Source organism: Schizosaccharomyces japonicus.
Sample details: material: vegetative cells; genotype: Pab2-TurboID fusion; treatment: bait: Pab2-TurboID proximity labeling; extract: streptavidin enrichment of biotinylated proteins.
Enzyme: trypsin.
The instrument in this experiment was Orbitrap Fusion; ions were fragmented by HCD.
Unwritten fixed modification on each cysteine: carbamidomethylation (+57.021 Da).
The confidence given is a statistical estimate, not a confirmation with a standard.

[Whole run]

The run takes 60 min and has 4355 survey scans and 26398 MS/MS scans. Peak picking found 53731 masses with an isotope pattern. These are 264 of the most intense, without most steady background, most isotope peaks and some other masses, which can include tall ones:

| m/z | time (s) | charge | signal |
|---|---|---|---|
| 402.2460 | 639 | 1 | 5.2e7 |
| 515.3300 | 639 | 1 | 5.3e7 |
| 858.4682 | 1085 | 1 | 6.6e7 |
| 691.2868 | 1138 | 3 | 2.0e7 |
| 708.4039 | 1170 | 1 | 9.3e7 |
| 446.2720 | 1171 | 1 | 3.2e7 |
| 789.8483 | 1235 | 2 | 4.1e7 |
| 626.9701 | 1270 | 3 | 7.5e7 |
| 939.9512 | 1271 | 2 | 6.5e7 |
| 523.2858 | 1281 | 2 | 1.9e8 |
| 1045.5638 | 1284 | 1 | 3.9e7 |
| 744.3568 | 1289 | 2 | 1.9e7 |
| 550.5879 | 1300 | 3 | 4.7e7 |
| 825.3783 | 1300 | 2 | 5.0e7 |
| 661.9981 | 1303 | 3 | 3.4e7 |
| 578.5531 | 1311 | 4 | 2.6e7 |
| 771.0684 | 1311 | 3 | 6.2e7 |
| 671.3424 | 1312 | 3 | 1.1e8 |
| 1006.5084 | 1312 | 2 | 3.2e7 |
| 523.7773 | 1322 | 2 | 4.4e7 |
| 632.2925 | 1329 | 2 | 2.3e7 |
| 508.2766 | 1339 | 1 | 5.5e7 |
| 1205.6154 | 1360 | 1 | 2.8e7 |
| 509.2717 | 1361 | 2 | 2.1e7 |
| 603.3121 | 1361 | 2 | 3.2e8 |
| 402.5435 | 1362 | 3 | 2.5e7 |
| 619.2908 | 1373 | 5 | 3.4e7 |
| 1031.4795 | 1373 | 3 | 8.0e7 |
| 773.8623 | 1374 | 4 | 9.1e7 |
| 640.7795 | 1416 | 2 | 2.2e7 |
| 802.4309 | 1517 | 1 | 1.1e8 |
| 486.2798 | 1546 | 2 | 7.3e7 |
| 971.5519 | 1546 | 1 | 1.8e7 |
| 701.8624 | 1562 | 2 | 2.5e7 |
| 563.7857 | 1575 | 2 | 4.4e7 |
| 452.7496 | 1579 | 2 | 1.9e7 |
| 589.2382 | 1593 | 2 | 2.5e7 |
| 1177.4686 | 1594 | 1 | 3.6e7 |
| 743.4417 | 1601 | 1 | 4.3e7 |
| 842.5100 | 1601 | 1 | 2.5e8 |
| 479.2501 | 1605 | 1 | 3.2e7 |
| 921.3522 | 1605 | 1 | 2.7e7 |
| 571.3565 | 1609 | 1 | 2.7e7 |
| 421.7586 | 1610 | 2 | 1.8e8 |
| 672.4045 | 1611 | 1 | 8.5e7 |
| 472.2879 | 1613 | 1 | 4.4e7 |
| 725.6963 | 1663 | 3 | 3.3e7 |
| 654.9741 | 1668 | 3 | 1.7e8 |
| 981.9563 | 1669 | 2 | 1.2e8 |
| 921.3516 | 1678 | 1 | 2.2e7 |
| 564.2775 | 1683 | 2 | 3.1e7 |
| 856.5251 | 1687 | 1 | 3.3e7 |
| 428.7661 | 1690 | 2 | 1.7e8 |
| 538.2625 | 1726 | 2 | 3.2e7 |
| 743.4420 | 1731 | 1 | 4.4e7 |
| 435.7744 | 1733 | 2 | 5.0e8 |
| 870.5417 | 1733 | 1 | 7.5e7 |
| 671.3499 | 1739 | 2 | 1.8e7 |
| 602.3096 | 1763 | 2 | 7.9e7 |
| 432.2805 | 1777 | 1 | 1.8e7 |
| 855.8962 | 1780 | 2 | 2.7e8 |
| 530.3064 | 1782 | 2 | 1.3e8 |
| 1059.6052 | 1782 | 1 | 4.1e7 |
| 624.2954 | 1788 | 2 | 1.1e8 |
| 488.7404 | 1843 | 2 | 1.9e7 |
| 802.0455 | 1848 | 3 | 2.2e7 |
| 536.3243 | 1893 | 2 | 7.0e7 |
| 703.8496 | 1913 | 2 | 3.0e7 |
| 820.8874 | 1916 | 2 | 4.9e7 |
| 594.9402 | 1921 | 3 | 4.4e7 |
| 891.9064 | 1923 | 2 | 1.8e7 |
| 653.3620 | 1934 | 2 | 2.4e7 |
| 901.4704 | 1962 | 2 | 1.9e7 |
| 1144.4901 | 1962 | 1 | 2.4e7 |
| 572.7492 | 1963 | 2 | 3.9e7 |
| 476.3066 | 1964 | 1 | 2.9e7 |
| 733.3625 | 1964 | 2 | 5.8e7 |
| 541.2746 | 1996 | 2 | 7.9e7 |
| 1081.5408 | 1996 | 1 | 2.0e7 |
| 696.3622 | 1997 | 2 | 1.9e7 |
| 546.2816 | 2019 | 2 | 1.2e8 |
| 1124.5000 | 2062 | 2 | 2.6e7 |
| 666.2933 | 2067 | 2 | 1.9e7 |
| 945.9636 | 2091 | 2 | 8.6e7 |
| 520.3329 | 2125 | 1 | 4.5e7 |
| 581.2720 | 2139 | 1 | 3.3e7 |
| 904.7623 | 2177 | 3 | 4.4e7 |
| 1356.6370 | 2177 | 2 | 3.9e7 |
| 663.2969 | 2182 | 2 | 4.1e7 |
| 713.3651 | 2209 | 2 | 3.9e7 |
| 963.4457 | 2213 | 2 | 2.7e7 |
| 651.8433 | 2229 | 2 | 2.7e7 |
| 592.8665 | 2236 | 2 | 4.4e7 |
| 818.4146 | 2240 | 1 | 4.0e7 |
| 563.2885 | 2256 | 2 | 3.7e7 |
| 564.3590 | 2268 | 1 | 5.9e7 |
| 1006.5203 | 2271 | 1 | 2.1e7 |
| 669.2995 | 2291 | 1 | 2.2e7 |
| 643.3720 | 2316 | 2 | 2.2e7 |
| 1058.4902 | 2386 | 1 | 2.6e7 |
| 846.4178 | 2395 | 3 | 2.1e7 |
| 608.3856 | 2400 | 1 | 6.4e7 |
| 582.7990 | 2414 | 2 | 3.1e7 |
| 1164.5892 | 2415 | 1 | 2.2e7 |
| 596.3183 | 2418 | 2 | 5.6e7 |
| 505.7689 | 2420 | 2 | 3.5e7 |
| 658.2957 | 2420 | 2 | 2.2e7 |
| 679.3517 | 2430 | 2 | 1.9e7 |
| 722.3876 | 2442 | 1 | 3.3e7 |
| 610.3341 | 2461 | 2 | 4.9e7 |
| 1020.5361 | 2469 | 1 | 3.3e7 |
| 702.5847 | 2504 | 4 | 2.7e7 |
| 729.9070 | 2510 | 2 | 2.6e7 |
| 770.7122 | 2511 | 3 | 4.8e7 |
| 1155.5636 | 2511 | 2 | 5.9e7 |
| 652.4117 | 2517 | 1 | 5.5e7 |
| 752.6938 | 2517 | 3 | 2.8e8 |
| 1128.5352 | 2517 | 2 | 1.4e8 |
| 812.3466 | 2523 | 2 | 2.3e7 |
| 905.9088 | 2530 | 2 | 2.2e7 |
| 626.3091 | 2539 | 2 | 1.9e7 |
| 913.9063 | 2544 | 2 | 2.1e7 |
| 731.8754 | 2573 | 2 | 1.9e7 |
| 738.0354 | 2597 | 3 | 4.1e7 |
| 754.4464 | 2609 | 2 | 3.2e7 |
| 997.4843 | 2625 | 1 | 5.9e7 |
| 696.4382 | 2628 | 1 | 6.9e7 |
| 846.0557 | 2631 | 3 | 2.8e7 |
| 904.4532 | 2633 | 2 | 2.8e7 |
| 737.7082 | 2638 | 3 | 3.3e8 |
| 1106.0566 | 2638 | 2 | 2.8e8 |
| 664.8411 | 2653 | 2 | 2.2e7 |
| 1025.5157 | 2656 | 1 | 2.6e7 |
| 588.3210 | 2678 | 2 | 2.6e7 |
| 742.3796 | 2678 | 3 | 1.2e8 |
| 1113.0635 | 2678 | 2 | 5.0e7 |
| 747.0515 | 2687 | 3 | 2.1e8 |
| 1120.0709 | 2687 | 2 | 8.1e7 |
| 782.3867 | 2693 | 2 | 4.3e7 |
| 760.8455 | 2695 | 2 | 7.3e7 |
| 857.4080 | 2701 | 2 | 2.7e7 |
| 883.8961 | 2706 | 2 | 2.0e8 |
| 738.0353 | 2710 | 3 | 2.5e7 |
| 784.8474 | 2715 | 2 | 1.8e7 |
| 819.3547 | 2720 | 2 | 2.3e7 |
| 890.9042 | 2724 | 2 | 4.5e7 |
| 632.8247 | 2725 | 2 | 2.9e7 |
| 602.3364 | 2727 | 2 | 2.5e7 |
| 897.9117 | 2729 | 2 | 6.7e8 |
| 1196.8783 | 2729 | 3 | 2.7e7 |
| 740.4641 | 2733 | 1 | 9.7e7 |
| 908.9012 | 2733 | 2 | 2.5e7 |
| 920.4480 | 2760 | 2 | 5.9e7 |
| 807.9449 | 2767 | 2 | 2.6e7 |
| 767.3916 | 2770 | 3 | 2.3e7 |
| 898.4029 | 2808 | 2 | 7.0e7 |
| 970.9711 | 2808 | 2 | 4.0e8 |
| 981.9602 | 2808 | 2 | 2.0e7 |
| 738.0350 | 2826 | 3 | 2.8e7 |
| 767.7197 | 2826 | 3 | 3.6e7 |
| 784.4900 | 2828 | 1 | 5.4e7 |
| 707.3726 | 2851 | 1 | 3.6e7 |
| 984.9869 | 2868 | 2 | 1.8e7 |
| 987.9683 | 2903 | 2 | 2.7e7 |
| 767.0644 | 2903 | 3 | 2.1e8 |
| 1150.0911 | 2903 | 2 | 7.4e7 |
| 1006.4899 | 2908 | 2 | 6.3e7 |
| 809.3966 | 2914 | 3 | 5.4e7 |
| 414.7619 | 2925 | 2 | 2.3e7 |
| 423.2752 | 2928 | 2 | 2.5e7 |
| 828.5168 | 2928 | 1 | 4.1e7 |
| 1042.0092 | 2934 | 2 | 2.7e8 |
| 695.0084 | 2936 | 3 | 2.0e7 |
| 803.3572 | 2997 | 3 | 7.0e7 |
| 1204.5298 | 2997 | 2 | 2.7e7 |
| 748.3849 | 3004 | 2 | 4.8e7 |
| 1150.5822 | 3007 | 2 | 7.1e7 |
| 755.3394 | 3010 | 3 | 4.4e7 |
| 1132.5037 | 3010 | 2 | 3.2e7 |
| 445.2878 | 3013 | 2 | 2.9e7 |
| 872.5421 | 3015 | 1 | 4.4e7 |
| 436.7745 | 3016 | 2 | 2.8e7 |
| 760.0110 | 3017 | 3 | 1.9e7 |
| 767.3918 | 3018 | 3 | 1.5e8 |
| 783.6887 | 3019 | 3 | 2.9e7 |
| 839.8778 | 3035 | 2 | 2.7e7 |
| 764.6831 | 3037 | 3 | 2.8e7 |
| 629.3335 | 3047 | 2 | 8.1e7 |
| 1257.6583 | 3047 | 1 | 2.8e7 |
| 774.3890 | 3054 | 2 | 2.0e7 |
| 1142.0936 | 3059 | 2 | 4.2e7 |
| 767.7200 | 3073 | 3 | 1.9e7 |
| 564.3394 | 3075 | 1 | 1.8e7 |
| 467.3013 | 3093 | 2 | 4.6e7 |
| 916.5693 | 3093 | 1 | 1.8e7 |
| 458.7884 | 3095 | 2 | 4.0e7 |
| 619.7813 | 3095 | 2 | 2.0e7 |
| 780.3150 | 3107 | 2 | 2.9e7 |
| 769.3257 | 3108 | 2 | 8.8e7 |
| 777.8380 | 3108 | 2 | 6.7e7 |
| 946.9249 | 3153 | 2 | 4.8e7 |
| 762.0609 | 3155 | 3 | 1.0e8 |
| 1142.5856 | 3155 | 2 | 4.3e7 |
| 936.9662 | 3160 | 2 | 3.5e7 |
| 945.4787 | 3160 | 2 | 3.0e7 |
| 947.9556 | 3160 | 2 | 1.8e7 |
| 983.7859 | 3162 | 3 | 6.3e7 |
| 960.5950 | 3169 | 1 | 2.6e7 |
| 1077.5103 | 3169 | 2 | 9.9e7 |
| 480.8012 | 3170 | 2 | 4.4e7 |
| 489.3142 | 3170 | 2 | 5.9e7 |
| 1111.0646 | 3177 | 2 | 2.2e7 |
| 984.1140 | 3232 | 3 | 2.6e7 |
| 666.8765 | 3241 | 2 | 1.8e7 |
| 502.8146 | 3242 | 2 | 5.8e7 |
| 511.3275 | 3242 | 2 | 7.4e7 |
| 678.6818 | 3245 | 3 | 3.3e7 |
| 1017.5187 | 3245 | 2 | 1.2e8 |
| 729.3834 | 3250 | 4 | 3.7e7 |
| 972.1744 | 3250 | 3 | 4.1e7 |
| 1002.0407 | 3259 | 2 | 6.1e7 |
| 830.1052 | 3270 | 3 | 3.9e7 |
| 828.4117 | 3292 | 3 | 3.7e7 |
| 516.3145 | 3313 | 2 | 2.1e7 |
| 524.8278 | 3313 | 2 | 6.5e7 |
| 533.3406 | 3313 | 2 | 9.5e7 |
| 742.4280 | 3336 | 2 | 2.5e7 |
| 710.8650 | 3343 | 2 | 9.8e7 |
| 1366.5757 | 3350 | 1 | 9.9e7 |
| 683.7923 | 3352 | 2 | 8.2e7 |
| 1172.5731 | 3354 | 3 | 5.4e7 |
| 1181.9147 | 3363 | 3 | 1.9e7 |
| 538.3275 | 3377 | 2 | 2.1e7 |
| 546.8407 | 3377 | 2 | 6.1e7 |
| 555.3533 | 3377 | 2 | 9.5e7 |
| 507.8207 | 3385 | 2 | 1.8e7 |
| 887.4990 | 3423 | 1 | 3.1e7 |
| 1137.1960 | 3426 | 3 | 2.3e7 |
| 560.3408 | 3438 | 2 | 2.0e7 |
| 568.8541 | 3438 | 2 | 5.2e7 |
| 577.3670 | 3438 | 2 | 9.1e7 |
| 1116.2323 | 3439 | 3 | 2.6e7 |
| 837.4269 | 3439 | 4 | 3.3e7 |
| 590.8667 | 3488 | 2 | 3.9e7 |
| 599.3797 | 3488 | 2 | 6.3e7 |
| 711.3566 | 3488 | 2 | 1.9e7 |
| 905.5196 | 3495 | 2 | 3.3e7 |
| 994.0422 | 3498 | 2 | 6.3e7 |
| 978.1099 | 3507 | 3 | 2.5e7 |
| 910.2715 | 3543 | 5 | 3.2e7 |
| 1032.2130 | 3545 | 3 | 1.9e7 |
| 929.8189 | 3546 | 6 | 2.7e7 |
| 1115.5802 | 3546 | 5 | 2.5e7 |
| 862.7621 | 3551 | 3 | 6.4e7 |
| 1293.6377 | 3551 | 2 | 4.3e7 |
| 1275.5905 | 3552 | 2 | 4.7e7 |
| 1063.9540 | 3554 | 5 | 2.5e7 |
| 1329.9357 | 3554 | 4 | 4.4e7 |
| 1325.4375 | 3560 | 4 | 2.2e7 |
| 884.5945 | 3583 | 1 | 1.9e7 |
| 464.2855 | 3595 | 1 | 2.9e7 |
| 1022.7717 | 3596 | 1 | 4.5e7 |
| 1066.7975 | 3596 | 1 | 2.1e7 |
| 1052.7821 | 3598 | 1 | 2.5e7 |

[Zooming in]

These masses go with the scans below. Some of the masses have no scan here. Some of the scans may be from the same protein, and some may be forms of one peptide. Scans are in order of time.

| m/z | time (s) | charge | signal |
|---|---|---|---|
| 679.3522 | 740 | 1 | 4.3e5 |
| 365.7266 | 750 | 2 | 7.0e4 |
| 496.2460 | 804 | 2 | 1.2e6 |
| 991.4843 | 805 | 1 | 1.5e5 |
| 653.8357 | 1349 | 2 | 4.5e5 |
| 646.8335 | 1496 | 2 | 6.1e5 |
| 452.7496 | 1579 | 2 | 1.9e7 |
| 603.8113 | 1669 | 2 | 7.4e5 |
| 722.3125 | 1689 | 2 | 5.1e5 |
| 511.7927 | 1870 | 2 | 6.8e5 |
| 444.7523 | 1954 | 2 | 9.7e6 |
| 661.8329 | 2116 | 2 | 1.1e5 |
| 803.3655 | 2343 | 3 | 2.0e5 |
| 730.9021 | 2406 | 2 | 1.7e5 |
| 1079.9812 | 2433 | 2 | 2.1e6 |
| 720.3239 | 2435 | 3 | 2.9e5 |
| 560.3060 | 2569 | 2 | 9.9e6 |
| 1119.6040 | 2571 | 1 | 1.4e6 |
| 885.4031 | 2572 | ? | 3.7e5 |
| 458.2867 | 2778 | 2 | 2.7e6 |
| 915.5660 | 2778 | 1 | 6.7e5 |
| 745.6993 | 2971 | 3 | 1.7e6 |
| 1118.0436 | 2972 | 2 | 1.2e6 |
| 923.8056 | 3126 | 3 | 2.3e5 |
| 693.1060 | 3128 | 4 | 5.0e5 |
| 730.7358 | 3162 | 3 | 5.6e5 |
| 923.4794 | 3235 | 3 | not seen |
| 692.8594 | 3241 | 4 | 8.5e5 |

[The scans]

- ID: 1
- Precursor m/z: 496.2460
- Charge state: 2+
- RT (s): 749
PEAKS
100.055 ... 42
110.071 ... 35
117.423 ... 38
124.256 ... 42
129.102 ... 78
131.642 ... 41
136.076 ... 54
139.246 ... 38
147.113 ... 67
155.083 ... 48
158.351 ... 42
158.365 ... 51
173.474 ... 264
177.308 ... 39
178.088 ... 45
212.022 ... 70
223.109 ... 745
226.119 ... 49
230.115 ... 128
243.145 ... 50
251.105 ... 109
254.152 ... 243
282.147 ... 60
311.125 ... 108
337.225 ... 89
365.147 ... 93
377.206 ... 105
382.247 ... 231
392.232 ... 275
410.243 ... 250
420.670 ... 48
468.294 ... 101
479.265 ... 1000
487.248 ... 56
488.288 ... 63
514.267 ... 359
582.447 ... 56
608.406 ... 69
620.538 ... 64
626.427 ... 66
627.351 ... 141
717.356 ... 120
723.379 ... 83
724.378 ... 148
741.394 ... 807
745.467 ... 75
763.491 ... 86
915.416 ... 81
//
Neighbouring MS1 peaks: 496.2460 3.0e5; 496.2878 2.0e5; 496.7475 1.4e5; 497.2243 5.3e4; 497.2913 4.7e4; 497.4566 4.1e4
Peak annotations: 147.113 (y1) | 377.206 (y3) | 514.267 (y4) | 627.351 (y5) | 741.394 (y6) | 251.105 (b2) | 365.147 (b3) | 129.102 (y1-H2O) | 723.379 (y6-H2O) | 223.109 (a2) | 487.248 (precursor-H2O^2) | 110.071 (H immonium) | 136.076 (Y immonium)
Best candidate: SYNIHTEK
ID confidence: 0.99
Other contenders: none close
Protein: Pyruvate decarboxylase (SJAG_04842, B6K7W8)

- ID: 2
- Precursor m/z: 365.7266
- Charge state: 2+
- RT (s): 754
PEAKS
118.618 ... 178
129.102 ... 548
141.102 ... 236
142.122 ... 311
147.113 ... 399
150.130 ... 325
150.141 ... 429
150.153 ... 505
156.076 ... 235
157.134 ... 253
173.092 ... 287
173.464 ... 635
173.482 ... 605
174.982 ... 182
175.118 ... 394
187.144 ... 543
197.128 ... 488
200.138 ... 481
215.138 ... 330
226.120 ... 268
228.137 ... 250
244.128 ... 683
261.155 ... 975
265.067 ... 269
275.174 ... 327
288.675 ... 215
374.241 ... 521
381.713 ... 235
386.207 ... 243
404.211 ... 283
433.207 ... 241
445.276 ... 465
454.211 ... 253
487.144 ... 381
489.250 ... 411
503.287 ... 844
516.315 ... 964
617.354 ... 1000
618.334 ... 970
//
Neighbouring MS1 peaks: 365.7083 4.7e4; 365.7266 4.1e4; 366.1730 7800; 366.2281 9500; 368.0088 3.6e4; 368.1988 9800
Peak annotations: 147.113 (y1) | 261.155 (y2) | 374.241 (y3) | 445.276 (y4) | 516.315 (y5) | 617.354 (y6) | 215.138 (b2) | 129.102 (y1-H2O) | 244.128 (y2-NH3) | 197.128 (b2-H2O) | 187.144 (a2)
Best candidate: LTAAINK
ID confidence: 0.99
Other contenders: none close
Protein: Pyruvate decarboxylase (SJAG_04842, B6K7W8)

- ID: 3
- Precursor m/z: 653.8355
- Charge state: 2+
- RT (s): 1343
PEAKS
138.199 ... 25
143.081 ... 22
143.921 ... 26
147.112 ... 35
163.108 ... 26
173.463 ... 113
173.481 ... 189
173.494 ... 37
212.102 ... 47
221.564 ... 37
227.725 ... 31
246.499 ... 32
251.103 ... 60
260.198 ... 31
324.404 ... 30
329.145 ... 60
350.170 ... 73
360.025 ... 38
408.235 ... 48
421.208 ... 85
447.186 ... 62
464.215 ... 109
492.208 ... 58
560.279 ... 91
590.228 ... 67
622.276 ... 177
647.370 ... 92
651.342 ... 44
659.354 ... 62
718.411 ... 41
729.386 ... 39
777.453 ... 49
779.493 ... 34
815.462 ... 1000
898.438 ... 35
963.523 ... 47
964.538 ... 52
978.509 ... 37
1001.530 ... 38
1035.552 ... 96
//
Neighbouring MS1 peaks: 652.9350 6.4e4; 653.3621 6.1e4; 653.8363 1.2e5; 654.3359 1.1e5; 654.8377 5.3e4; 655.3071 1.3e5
Peak annotations: 147.112 (y1) | 647.370 (y6) | 718.411 (y7) | 815.462 (y8) | 408.235 (y8^2) | 978.509 (y9) | 1035.552 (y10) | 143.081 (b2) | 329.145 (b4) | 492.208 (b5) | 464.215 (a5) | 447.186 (internal EGYP)
Best candidate: AAEGYPAGTITQK
ID confidence: 0.99
Other contenders: none close
Protein: Pyruvate decarboxylase (SJAG_04842, B6K7W8)

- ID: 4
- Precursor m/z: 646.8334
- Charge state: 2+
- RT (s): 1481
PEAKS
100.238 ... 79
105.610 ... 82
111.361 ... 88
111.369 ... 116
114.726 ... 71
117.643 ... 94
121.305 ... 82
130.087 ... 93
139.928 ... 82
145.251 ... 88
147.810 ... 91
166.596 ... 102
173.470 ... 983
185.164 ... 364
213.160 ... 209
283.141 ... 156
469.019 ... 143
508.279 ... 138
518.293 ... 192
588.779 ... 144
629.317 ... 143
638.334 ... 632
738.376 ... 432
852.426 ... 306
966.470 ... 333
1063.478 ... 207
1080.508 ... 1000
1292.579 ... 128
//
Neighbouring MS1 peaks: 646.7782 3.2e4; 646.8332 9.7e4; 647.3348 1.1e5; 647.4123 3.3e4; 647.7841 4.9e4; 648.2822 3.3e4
Peak annotations: 518.293 (y4) | 738.376 (y6) | 852.426 (y7) | 966.470 (y8) | 1080.508 (y9) | 213.160 (b2) | 1063.478 (y9-NH3) | 588.779 (y10-NH3^2) | 185.164 (a2)
Best candidate: VINNNGYTIER
ID confidence: 0.99
Other contenders: none close
Protein: Pyruvate decarboxylase (SJAG_04842, B6K7W8)

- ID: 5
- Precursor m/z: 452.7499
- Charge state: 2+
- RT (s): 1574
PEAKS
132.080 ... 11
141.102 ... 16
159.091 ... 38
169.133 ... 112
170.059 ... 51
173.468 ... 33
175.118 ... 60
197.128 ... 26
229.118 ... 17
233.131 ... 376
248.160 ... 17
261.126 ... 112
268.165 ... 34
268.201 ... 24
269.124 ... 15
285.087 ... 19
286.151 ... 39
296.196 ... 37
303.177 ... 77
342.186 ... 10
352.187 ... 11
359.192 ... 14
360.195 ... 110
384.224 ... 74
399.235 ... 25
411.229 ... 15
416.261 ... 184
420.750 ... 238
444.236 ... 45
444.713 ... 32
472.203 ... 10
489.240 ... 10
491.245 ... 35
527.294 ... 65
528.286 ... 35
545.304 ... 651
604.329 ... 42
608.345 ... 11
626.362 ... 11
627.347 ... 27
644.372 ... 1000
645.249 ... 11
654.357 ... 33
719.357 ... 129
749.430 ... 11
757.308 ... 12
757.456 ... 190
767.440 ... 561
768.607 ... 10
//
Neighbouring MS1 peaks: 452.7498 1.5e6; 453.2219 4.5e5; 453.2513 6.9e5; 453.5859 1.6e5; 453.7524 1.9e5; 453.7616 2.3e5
Peak annotations: 175.118 (y1) | 644.372 (y6) | 757.456 (y7) | 261.126 (b2) | 626.362 (y6-H2O) | 627.347 (y6-NH3) | 197.128 (b2-CH4SO) | 233.131 (a2) | 420.750 (precursor-CH4SO^2) | 444.236 (precursor-NH3^2)
Best candidate: M(ox)IPSVSVR
ID confidence: 0.35
Other contenders: none close
Protein: Uncharacterized protein (SJAG_06420, T0S333), if the peptide is right

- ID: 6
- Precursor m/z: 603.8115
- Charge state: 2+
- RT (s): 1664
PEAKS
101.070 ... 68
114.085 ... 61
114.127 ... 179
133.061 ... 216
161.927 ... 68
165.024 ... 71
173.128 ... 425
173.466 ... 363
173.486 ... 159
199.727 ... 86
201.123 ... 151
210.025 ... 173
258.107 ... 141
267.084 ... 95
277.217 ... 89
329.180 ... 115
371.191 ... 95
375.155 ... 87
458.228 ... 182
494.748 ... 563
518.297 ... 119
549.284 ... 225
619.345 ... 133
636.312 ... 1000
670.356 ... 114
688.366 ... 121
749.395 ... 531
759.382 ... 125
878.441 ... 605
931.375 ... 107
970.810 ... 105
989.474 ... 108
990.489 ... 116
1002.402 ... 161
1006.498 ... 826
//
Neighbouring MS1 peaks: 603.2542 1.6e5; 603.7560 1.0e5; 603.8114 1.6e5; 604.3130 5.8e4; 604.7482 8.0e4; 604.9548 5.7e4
Peak annotations: 549.284 (y4) | 636.312 (y5) | 749.395 (y6) | 878.441 (y7) | 1006.498 (y8) | 201.123 (b2) | 329.180 (b3) | 458.228 (b4) | 759.382 (b7) | 989.474 (y8-NH3) | 494.748 (y8-H2O^2) | 173.128 (a2) | 258.107 (internal QE) | 371.191 (internal QEI) | 101.070 (Q immonium)
Best candidate: TVQEISTCIR
ID confidence: 0.99
Other contenders: none close
Protein: Pyruvate decarboxylase (SJAG_04842, B6K7W8)

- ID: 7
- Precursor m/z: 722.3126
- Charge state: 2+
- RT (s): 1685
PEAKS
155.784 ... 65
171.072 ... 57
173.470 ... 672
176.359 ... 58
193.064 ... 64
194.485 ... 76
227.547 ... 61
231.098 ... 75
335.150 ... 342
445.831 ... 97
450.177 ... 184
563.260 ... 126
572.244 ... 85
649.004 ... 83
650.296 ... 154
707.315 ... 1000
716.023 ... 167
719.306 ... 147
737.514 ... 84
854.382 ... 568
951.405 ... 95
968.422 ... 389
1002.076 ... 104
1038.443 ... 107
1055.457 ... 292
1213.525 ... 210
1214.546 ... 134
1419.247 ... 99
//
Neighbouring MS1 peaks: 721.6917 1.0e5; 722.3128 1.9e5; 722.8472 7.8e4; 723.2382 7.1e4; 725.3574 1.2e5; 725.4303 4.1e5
Peak annotations: 335.150 (y2) | 450.177 (y3) | 563.260 (y4) | 650.296 (y5) | 707.315 (y6) | 854.382 (y7) | 968.422 (y8) | 1055.457 (y9) | 1213.525 (y11) | 231.098 (b2) | 951.405 (y8-NH3) | 719.306 (b7-H2O)
Best candidate: ETGTSNFGSLDCR
ID confidence: 0.99
Other contenders: none close
Protein: Pyruvate decarboxylase (SJAG_04842, B6K7W8)

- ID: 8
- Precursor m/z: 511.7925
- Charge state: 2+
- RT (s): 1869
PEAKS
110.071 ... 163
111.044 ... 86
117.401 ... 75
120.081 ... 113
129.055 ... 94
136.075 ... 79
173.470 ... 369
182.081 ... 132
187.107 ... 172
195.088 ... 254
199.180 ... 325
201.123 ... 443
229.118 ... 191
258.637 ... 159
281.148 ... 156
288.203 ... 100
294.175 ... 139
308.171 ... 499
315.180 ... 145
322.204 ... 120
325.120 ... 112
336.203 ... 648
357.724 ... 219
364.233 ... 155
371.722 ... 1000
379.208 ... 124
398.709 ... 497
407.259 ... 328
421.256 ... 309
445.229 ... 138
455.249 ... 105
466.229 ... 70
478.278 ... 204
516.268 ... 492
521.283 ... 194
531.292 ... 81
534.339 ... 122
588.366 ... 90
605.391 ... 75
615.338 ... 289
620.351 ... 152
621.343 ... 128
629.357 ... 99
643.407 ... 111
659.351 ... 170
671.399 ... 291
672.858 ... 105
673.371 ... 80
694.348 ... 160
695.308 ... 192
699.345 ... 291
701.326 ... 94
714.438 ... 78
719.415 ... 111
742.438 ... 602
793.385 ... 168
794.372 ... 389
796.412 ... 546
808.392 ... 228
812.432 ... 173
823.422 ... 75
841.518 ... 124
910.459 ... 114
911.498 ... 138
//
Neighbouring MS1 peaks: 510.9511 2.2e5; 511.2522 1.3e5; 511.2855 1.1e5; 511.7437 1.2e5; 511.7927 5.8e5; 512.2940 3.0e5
Peak annotations: 182.081 (y1) | 281.148 (y2) | 659.351 (y6) | 796.412 (y7) | 398.709 (y7^2) | 455.249 (y8^2) | 364.233 (b3) | 421.256 (b4) | 534.339 (b5) | 671.399 (b6) | 336.203 (b6^2) | 742.438 (b7) | 371.722 (b7^2) | 199.180 (a2) | 643.407 (a6) | 714.438 (a7) | 308.171 (internal IHG) | 379.208 (internal GLHA) | 445.229 (internal HGLH) | 110.071 (H immonium) | 136.075 (Y immonium)
Best candidate: LIHGLHAVY
ID confidence: 0.99
Other contenders: none close
Protein: Pyruvate decarboxylase (SJAG_04842, B6K7W8)

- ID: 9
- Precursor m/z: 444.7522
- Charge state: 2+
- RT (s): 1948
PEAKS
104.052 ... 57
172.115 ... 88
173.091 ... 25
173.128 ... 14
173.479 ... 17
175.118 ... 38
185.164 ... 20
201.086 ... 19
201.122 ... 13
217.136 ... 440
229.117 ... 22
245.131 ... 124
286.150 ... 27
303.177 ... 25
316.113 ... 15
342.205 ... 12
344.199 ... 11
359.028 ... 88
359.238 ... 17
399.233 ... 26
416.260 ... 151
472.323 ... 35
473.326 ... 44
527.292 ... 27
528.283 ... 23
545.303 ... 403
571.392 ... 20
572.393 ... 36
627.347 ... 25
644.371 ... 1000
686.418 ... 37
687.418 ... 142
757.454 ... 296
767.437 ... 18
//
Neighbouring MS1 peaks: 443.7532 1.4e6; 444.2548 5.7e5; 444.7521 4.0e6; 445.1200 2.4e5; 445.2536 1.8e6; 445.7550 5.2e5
Peak annotations: 175.118 (y1) | 644.371 (y6) | 757.454 (y7) | 245.131 (b2) | 528.283 (b5) | 627.347 (y6-NH3) | 217.136 (a2) | 104.052 (M immonium)
Best candidate: MIPSVSVR
ID confidence: 0.55
Other contenders: none close
Protein: Uncharacterized protein (SJAG_06420, T0S333), if the peptide is right
Another precursor seems to contribute: AEDVLAIR [z=2] - 201.086 (b2) | 316.113 (b3) | 359.238 (y3) | 472.323 (y4) | 571.392 (y5) | 686.418 (y6)

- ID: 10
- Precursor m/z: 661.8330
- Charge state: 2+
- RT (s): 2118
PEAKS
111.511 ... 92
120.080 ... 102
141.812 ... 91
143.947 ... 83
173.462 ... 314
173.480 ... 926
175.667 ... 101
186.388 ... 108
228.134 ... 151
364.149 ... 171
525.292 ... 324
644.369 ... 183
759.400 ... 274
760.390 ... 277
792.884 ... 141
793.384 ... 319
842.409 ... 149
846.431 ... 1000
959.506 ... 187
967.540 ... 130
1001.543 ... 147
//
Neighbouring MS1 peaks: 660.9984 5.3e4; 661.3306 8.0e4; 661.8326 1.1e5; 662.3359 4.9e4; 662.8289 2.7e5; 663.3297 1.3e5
Peak annotations: 759.400 (y7) | 846.431 (y8) | 959.506 (y9) | 364.149 (b3) | 120.080 (F immonium)
Best candidate: FDTLSGNLNVDK
ID confidence: 0.90
Other contenders: none close
Protein: rRNA biogenesis protein rrp36 (rrp36, B6K8A0)

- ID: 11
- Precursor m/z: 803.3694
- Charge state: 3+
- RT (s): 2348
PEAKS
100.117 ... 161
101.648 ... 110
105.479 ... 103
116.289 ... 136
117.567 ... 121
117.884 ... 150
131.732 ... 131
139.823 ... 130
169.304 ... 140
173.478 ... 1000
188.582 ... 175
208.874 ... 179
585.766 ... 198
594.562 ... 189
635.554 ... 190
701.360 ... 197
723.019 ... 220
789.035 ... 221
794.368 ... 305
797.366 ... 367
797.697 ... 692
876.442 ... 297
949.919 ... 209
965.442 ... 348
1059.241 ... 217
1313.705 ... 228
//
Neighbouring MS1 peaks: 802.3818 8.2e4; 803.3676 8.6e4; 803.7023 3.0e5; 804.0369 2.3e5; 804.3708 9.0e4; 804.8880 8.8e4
Peak annotations: no assignments
Best candidate: not identified

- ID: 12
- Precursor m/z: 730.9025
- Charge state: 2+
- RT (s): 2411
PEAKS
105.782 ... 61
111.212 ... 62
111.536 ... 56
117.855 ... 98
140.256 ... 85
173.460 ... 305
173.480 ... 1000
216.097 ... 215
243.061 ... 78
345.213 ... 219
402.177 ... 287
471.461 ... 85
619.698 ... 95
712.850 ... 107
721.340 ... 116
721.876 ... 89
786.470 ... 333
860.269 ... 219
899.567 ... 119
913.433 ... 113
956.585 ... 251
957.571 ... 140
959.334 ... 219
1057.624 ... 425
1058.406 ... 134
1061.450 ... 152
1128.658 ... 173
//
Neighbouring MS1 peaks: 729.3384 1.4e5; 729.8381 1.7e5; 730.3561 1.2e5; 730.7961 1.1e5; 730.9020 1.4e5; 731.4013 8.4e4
Peak annotations: 345.213 (y3) | 786.470 (y7) | 899.567 (y8) | 956.585 (y9) | 1057.624 (y10) | 1128.658 (y11)
Best candidate: SGTSATGLSLQLPTK
ID confidence: 0.90
Other contenders: none close
Protein: Uncharacterized protein (pal2, B6JW77)

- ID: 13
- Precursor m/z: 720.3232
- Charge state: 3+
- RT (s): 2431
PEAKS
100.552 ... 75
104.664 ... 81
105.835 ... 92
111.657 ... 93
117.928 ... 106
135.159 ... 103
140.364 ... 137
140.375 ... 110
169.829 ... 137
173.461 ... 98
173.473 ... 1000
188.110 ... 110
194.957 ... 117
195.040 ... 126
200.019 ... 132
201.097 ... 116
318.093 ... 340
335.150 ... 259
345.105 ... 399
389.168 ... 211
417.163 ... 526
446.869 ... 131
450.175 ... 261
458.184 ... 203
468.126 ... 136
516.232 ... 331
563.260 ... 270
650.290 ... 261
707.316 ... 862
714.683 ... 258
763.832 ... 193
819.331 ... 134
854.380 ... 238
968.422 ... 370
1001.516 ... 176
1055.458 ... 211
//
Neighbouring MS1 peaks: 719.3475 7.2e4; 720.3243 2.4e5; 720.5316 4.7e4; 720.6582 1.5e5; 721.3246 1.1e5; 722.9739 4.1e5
Compared with scan 7, this peptide measures about 715.34 Da heavier. Recurring here: that scan's y2, y3, y4, y5, y6, y7, y8 and y9.
Peak annotations: 335.150 (y2) | 450.175 (y3) | 563.260 (y4) | 650.290 (y5) | 707.316 (y6) | 854.380 (y7) | 968.422 (y8) | 1055.458 (y9) | 318.093 (b3) | 417.163 (b4) | 516.232 (b5) | 763.832 (y14-H2O^2) | 389.168 (a4)
Best candidate: DSDVVVTETGTSNFGSLDCR
ID confidence: 0.99
Other contenders: none close
Protein: Pyruvate decarboxylase (SJAG_04842, B6K7W8)

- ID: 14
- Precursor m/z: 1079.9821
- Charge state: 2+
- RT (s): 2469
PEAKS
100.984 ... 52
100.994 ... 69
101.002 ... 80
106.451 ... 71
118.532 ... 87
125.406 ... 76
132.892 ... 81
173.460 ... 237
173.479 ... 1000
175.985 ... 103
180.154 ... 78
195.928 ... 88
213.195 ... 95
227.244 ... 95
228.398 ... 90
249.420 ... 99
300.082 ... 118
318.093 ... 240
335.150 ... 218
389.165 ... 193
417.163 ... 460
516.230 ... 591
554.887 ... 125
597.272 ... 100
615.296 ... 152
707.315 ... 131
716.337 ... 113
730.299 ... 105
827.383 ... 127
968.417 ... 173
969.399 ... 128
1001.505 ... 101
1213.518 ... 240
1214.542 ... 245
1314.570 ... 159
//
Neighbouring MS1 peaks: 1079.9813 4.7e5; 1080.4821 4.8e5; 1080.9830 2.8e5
Same neutral mass as scan 13, at another charge. The peaks in common include scan 13's b3, b4, b5, y2, y6 and y8.
Peak annotations: 335.150 (y2) | 707.315 (y6) | 968.417 (y8) | 1213.518 (y11) | 1314.570 (y12) | 318.093 (b3) | 417.163 (b4) | 516.230 (b5) | 615.296 (b6) | 716.337 (b7) | 300.082 (b3-H2O) | 827.383 (b8-H2O) | 389.165 (a4)
Best candidate: DSDVVVTETGTSNFGSLDCR
ID confidence: 0.99
Other contenders: none close
Protein: Pyruvate decarboxylase (SJAG_04842, B6K7W8)

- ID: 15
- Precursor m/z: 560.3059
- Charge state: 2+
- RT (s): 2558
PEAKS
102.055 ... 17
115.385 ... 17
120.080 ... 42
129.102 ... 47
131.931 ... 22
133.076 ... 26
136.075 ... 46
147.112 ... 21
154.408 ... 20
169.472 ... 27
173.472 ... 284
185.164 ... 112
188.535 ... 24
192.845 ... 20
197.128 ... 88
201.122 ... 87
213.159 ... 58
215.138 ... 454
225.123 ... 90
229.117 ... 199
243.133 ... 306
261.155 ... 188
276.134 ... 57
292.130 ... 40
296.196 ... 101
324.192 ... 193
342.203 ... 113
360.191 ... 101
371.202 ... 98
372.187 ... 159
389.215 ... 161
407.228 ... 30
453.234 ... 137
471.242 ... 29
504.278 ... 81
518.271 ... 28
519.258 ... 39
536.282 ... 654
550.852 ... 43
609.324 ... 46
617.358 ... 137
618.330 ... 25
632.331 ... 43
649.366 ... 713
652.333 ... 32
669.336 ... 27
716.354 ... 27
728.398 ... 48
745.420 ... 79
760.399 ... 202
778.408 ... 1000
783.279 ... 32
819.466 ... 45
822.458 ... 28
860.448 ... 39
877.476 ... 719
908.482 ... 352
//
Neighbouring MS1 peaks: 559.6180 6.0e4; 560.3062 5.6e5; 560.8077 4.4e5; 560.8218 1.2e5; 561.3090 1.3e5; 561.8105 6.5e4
Peak annotations: 147.112 (y1) | 261.155 (y2) | 389.215 (y3) | 536.282 (y4) | 649.366 (y5) | 778.408 (y6) | 877.476 (y7) | 243.133 (b2) | 342.203 (b3) | 471.242 (b4) | 129.102 (y1-H2O) | 371.202 (y3-H2O) | 372.187 (y3-NH3) | 518.271 (y4-H2O) | 519.258 (y4-NH3) | 760.399 (y6-H2O) | 860.448 (y7-NH3) | 225.123 (b2-H2O) | 324.192 (b3-H2O) | 453.234 (b4-H2O) | 102.055 (a1) | 215.138 (a2) | 185.164 (internal LV-CO) | 201.122 (internal VE-CO) | 213.159 (internal LV) | 229.117 (internal VE) | 276.134 (internal FQ) | 120.080 (F immonium)
Best candidate: ELVELFQNK
ID confidence: 0.99
Other contenders: none close
Protein: Pyruvate decarboxylase (SJAG_04842, B6K7W8)

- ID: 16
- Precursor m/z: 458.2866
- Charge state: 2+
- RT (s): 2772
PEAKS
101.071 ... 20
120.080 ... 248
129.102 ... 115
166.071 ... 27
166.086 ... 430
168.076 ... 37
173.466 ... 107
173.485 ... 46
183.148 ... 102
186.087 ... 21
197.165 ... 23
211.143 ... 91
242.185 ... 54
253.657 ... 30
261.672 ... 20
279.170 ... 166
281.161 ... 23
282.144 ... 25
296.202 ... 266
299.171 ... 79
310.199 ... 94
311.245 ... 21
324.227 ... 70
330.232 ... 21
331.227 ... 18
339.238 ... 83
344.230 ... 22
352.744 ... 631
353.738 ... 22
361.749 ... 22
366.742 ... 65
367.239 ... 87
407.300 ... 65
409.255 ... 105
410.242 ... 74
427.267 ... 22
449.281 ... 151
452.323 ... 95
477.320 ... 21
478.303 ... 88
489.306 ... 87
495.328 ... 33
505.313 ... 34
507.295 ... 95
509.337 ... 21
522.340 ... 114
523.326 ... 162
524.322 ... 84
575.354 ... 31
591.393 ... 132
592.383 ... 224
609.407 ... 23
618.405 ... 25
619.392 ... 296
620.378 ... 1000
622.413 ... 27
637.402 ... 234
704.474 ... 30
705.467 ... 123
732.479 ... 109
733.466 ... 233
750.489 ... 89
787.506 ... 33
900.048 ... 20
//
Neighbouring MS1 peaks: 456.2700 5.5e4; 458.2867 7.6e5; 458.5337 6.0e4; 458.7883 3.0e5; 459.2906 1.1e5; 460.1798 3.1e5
Peak annotations: 166.086 (y1) | 279.170 (y2) | 489.306 (y4) | 787.506 (y7) | 186.087 (b2) | 299.171 (b3) | 427.267 (b4) | 524.322 (b5) | 637.402 (b6) | 750.489 (b7) | 168.076 (b2-H2O) | 281.161 (b3-H2O) | 282.144 (b3-NH3) | 409.255 (b4-H2O) | 410.242 (b4-NH3) | 507.295 (b5-NH3) | 253.657 (b5-H2O^2) | 619.392 (b6-H2O) | 620.378 (b6-NH3) | 310.199 (b6-H2O^2) | 732.479 (b7-H2O) | 733.466 (b7-NH3) | 366.742 (b7-H2O^2) | 101.071 (a1) | 609.407 (a6) | 449.281 (precursor-H2O^2) | 183.148 (internal PI-CO) | 211.143 (internal PI) | 242.185 (internal LK) | 324.227 (internal PII) | 339.238 (internal LKP) | 452.323 (internal LKPI) | 120.080 (F immonium)
Best candidate: QGLKPIIF
ID confidence: 0.99
Other contenders: none close
Protein: Pyruvate decarboxylase (SJAG_04842, B6K7W8)

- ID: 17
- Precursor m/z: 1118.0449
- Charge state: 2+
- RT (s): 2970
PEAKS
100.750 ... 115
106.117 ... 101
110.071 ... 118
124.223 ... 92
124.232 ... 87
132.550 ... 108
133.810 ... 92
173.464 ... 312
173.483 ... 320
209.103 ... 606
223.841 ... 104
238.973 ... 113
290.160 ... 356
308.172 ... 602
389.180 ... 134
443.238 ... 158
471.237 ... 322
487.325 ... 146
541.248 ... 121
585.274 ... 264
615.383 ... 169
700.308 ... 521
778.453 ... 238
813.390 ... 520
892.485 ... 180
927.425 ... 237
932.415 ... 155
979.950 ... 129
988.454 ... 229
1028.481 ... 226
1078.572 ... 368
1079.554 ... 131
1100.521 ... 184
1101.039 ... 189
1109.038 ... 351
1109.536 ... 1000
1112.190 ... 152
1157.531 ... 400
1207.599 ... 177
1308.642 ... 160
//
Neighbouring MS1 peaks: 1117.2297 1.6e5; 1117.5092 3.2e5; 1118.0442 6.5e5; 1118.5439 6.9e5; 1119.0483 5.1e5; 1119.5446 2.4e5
Peak annotations: 487.325 (y4) | 615.383 (y5) | 778.453 (y6) | 892.485 (y7) | 1078.572 (y8) | 1207.599 (y9) | 1308.642 (y10) | 209.103 (b2) | 308.172 (b3) | 471.237 (b4) | 585.274 (b5) | 700.308 (b6) | 813.390 (b7) | 927.425 (b8) | 1028.481 (b9) | 1157.531 (b10) | 988.454 (b16^2) | 290.160 (b3-H2O) | 979.950 (b16-NH3^2) | 443.238 (a4) | 1109.038 (precursor-H2O^2) | 1109.536 (precursor-NH3^2) | 110.071 (H immonium)
Best candidate: HAVYNDINTEWNYQNLLK
ID confidence: 0.99
Other contenders: none close
Protein: Pyruvate decarboxylase (SJAG_04842, B6K7W8)

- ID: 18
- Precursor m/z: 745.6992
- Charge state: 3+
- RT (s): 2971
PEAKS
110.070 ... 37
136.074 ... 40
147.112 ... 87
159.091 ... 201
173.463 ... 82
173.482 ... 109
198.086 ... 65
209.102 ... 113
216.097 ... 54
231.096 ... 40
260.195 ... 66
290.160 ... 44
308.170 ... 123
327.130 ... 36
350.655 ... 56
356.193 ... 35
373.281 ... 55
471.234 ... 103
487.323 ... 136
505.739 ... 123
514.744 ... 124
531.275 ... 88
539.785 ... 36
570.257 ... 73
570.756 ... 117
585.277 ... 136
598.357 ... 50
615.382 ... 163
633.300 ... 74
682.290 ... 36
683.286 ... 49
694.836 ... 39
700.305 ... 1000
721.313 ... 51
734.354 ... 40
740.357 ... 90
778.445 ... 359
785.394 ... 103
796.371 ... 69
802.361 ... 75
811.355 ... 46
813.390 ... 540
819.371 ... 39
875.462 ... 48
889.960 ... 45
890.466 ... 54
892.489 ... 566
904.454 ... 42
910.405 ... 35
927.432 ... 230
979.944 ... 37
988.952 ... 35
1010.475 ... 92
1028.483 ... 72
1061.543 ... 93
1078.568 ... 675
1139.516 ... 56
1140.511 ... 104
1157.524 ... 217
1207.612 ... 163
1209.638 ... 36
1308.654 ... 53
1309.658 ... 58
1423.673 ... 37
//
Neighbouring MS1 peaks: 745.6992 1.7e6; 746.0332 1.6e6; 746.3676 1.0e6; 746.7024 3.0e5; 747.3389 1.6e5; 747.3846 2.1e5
The same neutral mass as scan 17, at another charge and at about the same time. The peaks in common include scan 17's b10, y4, y5, y6, y7, y8, y9 and y10.
Peak annotations: 147.112 (y1) | 260.195 (y2) | 373.281 (y3) | 487.323 (y4) | 615.382 (y5) | 778.445 (y6) | 892.489 (y7) | 1078.568 (y8) | 539.785 (y8^2) | 1207.612 (y9) | 1308.654 (y10) | 209.102 (b2) | 308.170 (b3) | 471.234 (b4) | 585.277 (b5) | 700.305 (b6) | 350.655 (b6^2) | 813.390 (b7) | 927.432 (b8) | 1028.483 (b9) | 514.744 (b9^2) | 1157.524 (b10) | 598.357 (y5-NH3) | 875.462 (y7-NH3) | 1061.543 (y8-NH3) | 531.275 (y8-NH3^2) | 290.160 (b3-H2O) | 682.290 (b6-H2O) | 683.286 (b6-NH3) | 796.371 (b7-NH3) | 910.405 (b8-NH3) | 1010.475 (b9-H2O) | 505.739 (b9-H2O^2) | 1139.516 (b10-H2O) | 570.257 (b10-H2O^2) | 570.756 (b10-NH3^2) | 979.944 (b16-NH3^2) | 785.394 (a7) | 198.086 (internal NT-H2O) | 216.097 (internal NT) | 231.096 (internal TE) | 356.193 (internal QNL) | 110.070 (H immonium) | 136.074 (Y immonium) | 159.091 (W immonium) | 1309.658 (y10+i)
Best candidate: HAVYNDINTEWNYQNLLK
ID confidence: 0.99
Other contenders: none close
Protein: Pyruvate decarboxylase (SJAG_04842, B6K7W8)

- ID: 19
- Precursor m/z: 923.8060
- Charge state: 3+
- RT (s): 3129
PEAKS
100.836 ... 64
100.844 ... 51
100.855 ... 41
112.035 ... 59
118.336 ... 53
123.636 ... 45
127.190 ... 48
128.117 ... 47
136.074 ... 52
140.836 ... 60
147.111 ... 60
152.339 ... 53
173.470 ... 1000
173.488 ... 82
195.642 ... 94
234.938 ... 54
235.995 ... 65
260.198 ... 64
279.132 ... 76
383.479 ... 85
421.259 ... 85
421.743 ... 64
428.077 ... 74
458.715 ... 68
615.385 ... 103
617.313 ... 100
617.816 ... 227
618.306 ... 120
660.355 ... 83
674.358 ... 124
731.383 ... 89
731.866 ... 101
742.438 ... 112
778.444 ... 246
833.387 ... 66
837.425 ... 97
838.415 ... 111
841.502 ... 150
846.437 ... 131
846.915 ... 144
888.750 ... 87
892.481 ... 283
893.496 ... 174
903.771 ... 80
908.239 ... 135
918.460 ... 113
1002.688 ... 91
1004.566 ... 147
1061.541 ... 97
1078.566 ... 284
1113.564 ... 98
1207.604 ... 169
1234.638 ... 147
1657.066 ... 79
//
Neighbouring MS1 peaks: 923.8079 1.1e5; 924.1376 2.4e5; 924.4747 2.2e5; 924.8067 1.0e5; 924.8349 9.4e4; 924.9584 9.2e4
Compared with scan 18, the neutral mass is about 534.32 Da heavier. The peaks in common include that scan's y1, y2, y5, y6, y7, y8 and y9. Shifted by that mass, divided by the ion's charge: scan 18's b6 to 1234.638 (b11 here), b6^2 to 617.816 (b11^2 here).
Peak annotations: 147.111 (y1) | 260.198 (y2) | 615.385 (y5) | 778.444 (y6) | 892.481 (y7) | 1078.566 (y8) | 1207.604 (y9) | 421.259 (b4) | 742.438 (b7) | 841.502 (b8) | 1004.566 (b9) | 1234.638 (b11) | 617.816 (b11^2) | 674.358 (b12^2) | 731.383 (b13^2) | 846.437 (b15^2) | 1061.541 (y8-NH3) | 837.425 (b15-H2O^2) | 136.074 (Y immonium)
Best candidate: LIHGLHAVYN(deam)DINTEWNYQNLLK
ID confidence: 0.95
Other contenders: none close
Protein: Pyruvate decarboxylase (SJAG_04842, B6K7W8)

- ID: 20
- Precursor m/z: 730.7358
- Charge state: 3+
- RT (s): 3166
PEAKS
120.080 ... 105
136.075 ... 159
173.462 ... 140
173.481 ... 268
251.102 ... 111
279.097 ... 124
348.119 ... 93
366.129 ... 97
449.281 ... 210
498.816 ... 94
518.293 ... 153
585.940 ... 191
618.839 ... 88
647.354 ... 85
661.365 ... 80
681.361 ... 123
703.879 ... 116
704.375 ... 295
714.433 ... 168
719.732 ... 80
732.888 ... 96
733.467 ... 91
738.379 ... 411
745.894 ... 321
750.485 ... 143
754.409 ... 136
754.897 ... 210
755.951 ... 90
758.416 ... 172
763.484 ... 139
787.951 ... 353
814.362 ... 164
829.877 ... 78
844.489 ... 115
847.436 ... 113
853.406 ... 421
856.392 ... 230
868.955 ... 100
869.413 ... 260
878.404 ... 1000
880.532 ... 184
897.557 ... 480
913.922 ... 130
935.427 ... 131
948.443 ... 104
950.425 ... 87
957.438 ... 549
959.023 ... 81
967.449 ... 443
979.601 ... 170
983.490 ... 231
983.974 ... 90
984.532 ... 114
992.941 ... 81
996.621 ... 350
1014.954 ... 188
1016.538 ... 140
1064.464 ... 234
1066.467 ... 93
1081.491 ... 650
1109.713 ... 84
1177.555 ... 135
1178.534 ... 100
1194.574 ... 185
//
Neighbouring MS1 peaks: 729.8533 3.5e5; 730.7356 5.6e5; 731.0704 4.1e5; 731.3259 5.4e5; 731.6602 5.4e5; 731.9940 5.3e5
Peak annotations: 518.293 (y4) | 681.361 (y5) | 738.379 (y6) | 853.406 (y7) | 967.449 (y8) | 1081.491 (y9) | 1194.574 (y10) | 750.485 (b7) | 897.557 (b8) | 449.281 (b8^2) | 996.621 (b9) | 498.816 (b9^2) | 1109.713 (b10) | 950.425 (y8-NH3) | 1064.464 (y9-NH3) | 1177.555 (y10-NH3) | 733.467 (b7-NH3) | 880.532 (b8-NH3) | 979.601 (b9-NH3) | 120.080 (F immonium) | 136.075 (Y immonium)
Best candidate: QGLKPIIFVINNN(deam)GYTIER
ID confidence: 0.99
Other contenders: none close
Protein: Pyruvate decarboxylase (SJAG_04842, B6K7W8)

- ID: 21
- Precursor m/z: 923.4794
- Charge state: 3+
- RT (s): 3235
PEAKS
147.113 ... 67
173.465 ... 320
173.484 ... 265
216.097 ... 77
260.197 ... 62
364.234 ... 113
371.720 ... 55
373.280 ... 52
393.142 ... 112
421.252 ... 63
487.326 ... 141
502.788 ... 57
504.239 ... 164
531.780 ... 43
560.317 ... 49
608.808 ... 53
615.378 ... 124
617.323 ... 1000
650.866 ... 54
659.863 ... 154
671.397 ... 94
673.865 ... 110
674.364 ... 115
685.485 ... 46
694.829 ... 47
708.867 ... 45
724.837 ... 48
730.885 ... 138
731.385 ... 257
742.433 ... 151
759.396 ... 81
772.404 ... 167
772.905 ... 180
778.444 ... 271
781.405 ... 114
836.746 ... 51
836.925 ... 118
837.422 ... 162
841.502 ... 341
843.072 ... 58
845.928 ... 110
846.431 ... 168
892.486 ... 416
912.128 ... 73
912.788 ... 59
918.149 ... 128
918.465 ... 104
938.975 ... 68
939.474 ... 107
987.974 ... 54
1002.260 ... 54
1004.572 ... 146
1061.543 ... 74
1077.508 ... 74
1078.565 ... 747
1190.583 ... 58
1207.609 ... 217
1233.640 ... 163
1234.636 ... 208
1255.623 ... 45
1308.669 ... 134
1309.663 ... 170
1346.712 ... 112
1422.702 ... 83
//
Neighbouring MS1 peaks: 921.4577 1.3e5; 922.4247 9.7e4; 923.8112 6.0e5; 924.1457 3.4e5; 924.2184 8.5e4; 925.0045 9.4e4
Relative to scan 19, the neutral mass is about 0.98 Da lighter. Recurring here: that scan's b9, y1, y2, y5, y6, y7, y8 and y9. Shifted by that mass, divided by the ion's charge: scan 19's b11 to 1233.640, b11^2 to 617.323, b12^2 to 673.865, b13^2 to 730.885, b15^2 to 845.928.
Peak annotations: 147.113 (y1) | 260.197 (y2) | 373.280 (y3) | 487.326 (y4) | 615.378 (y5) | 778.444 (y6) | 892.486 (y7) | 1078.565 (y8) | 1207.609 (y9) | 1308.669 (y10) | 1422.702 (y11) | 364.234 (b3) | 421.252 (b4) | 671.397 (b6) | 742.433 (b7) | 371.720 (b7^2) | 841.502 (b8) | 1004.572 (b9) | 502.788 (b9^2) | 1233.640 (b11) | 617.323 (b11^2) | 1346.712 (b12) | 673.865 (b12^2) | 730.885 (b13^2) | 781.405 (b14^2) | 845.928 (b15^2) | 938.975 (b16^2) | 1077.508 (b18^2) | 1061.543 (y8-NH3) | 1190.583 (y9-NH3) | 759.396 (y12-H2O^2) | 608.808 (b11-NH3^2) | 772.404 (b14-H2O^2) | 772.905 (b14-NH3^2) | 836.925 (b15-H2O^2) | 837.422 (b15-NH3^2) | 216.097 (internal NT) | 393.142 (internal YND) | 674.364 (b12^2+i) | 846.431 (b15^2+i) | 939.474 (b16^2+i) | 1234.636 (b11+i) | 1309.663 (y10+i)
Best candidate: LIHGLHAVYNDINTEWNYQNLLK
ID confidence: 0.99
Other contenders: none close
Protein: Pyruvate decarboxylase (SJAG_04842, B6K7W8)

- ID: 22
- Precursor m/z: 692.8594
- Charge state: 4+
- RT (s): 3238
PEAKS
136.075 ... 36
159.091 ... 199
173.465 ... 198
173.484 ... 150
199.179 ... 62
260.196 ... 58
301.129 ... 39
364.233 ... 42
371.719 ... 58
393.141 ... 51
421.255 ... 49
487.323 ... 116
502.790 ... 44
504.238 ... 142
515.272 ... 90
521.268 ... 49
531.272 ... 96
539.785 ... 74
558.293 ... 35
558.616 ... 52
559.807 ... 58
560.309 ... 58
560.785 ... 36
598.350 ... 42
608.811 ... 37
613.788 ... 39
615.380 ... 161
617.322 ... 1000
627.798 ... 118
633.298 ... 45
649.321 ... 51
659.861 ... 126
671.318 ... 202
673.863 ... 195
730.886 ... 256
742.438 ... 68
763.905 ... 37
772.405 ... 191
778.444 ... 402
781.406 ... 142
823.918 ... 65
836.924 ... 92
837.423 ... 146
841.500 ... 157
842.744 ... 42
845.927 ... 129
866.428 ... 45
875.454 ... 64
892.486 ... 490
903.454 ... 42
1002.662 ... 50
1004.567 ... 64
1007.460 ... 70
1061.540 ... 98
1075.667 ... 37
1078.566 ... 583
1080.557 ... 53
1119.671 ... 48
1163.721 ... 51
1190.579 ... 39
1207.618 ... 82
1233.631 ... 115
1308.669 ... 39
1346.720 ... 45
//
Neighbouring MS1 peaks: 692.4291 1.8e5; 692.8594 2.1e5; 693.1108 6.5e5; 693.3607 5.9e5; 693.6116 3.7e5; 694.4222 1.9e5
Same neutral mass as scan 21, at another charge and at about the same time. Shared peaks include scan 21's y2, y4, y5, y6, y7, y8, y9 and y10.
Peak annotations: 260.196 (y2) | 487.323 (y4) | 615.380 (y5) | 778.444 (y6) | 892.486 (y7) | 1078.566 (y8) | 539.785 (y8^2) | 1207.618 (y9) | 1308.669 (y10) | 364.233 (b3) | 421.255 (b4) | 742.438 (b7) | 371.719 (b7^2) | 841.500 (b8) | 1004.567 (b9) | 502.790 (b9^2) | 559.807 (b10^2) | 1233.631 (b11) | 617.322 (b11^2) | 1346.720 (b12) | 673.863 (b12^2) | 730.886 (b13^2) | 781.406 (b14^2) | 521.268 (b14^3) | 845.927 (b15^2) | 598.350 (y5-NH3) | 875.454 (y7-NH3) | 1061.540 (y8-NH3) | 531.272 (y8-NH3^2) | 1190.579 (y9-NH3) | 608.811 (b11-NH3^2) | 772.405 (b14-H2O^2) | 836.924 (b15-H2O^2) | 837.423 (b15-NH3^2) | 199.179 (a2) | 301.129 (internal WN) | 393.141 (internal YND) | 136.075 (Y immonium) | 159.091 (W immonium) | 560.309 (b10^2+i)
Best candidate: LIHGLHAVYNDINTEWNYQNLLK
ID confidence: 0.99
Other contenders: none close
Protein: Pyruvate decarboxylase (SJAG_04842, B6K7W8)

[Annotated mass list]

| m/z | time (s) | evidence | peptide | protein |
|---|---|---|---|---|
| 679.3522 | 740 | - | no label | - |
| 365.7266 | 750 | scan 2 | LTAAINK | Pyruvate decarboxylase (B6K7W8) |
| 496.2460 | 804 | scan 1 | SYNIHTEK | Pyruvate decarboxylase (B6K7W8) |
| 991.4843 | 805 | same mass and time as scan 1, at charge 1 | SYNIHTEK | Pyruvate decarboxylase (B6K7W8) |
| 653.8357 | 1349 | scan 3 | AAEGYPAGTITQK | Pyruvate decarboxylase (B6K7W8) |
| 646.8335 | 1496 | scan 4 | VINNNGYTIER | Pyruvate decarboxylase (B6K7W8) |
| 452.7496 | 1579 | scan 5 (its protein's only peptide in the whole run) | M(ox)IPSVSVR (only a guess) | Uncharacterized protein (T0S333), if the peptide is right (rests on one peptide) |
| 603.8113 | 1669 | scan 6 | TVQEISTCIR | Pyruvate decarboxylase (B6K7W8) |
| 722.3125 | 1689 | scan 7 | ETGTSNFGSLDCR | Pyruvate decarboxylase (B6K7W8) |
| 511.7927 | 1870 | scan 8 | LIHGLHAVY | Pyruvate decarboxylase (B6K7W8) |
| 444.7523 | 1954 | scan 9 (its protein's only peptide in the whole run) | MIPSVSVR (uncertain) | Uncharacterized protein (T0S333), if the peptide is right (rests on one peptide) |
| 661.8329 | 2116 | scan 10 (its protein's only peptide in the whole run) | FDTLSGNLNVDK | rrp36 (rests on one peptide) |
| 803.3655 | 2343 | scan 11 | no label | - |
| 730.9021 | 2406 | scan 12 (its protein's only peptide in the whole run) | SGTSATGLSLQLPTK | pal2 (rests on one peptide) |
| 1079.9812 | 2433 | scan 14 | DSDVVVTETGTSNFGSLDCR | Pyruvate decarboxylase (B6K7W8) |
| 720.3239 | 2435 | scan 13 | DSDVVVTETGTSNFGSLDCR | Pyruvate decarboxylase (B6K7W8) |
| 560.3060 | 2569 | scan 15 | ELVELFQNK | Pyruvate decarboxylase (B6K7W8) |
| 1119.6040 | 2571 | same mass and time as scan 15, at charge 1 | ELVELFQNK | Pyruvate decarboxylase (B6K7W8) |
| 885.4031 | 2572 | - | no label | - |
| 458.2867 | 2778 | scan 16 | QGLKPIIF | Pyruvate decarboxylase (B6K7W8) |
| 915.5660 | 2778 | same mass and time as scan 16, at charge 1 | QGLKPIIF | Pyruvate decarboxylase (B6K7W8) |
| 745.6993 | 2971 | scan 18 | HAVYNDINTEWNYQNLLK | Pyruvate decarboxylase (B6K7W8) |
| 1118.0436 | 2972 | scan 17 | HAVYNDINTEWNYQNLLK | Pyruvate decarboxylase (B6K7W8) |
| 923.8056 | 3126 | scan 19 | LIHGLHAVYN(deam)DINTEWNYQNLLK | Pyruvate decarboxylase (B6K7W8) |
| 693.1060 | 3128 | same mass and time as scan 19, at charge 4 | LIHGLHAVYN(deam)DINTEWNYQNLLK | Pyruvate decarboxylase (B6K7W8) |
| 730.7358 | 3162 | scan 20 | QGLKPIIFVINNN(deam)GYTIER | Pyruvate decarboxylase (B6K7W8) |
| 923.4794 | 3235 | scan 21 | LIHGLHAVYNDINTEWNYQNLLK | Pyruvate decarboxylase (B6K7W8) |
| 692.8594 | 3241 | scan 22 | LIHGLHAVYNDINTEWNYQNLLK | Pyruvate decarboxylase (B6K7W8) |

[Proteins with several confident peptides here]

- Scans 1, 2, 3, 4, 6, 7, 8, 13, 14, 15, 16, 17, 18, 19, 20, 21 and 22: 13 peptides of Pyruvate decarboxylase (SJAG_04842, B6K7W8). These scans cover residues 362-374, 386-405, 457-508, 517-533 and 563-569 of its 571 residues.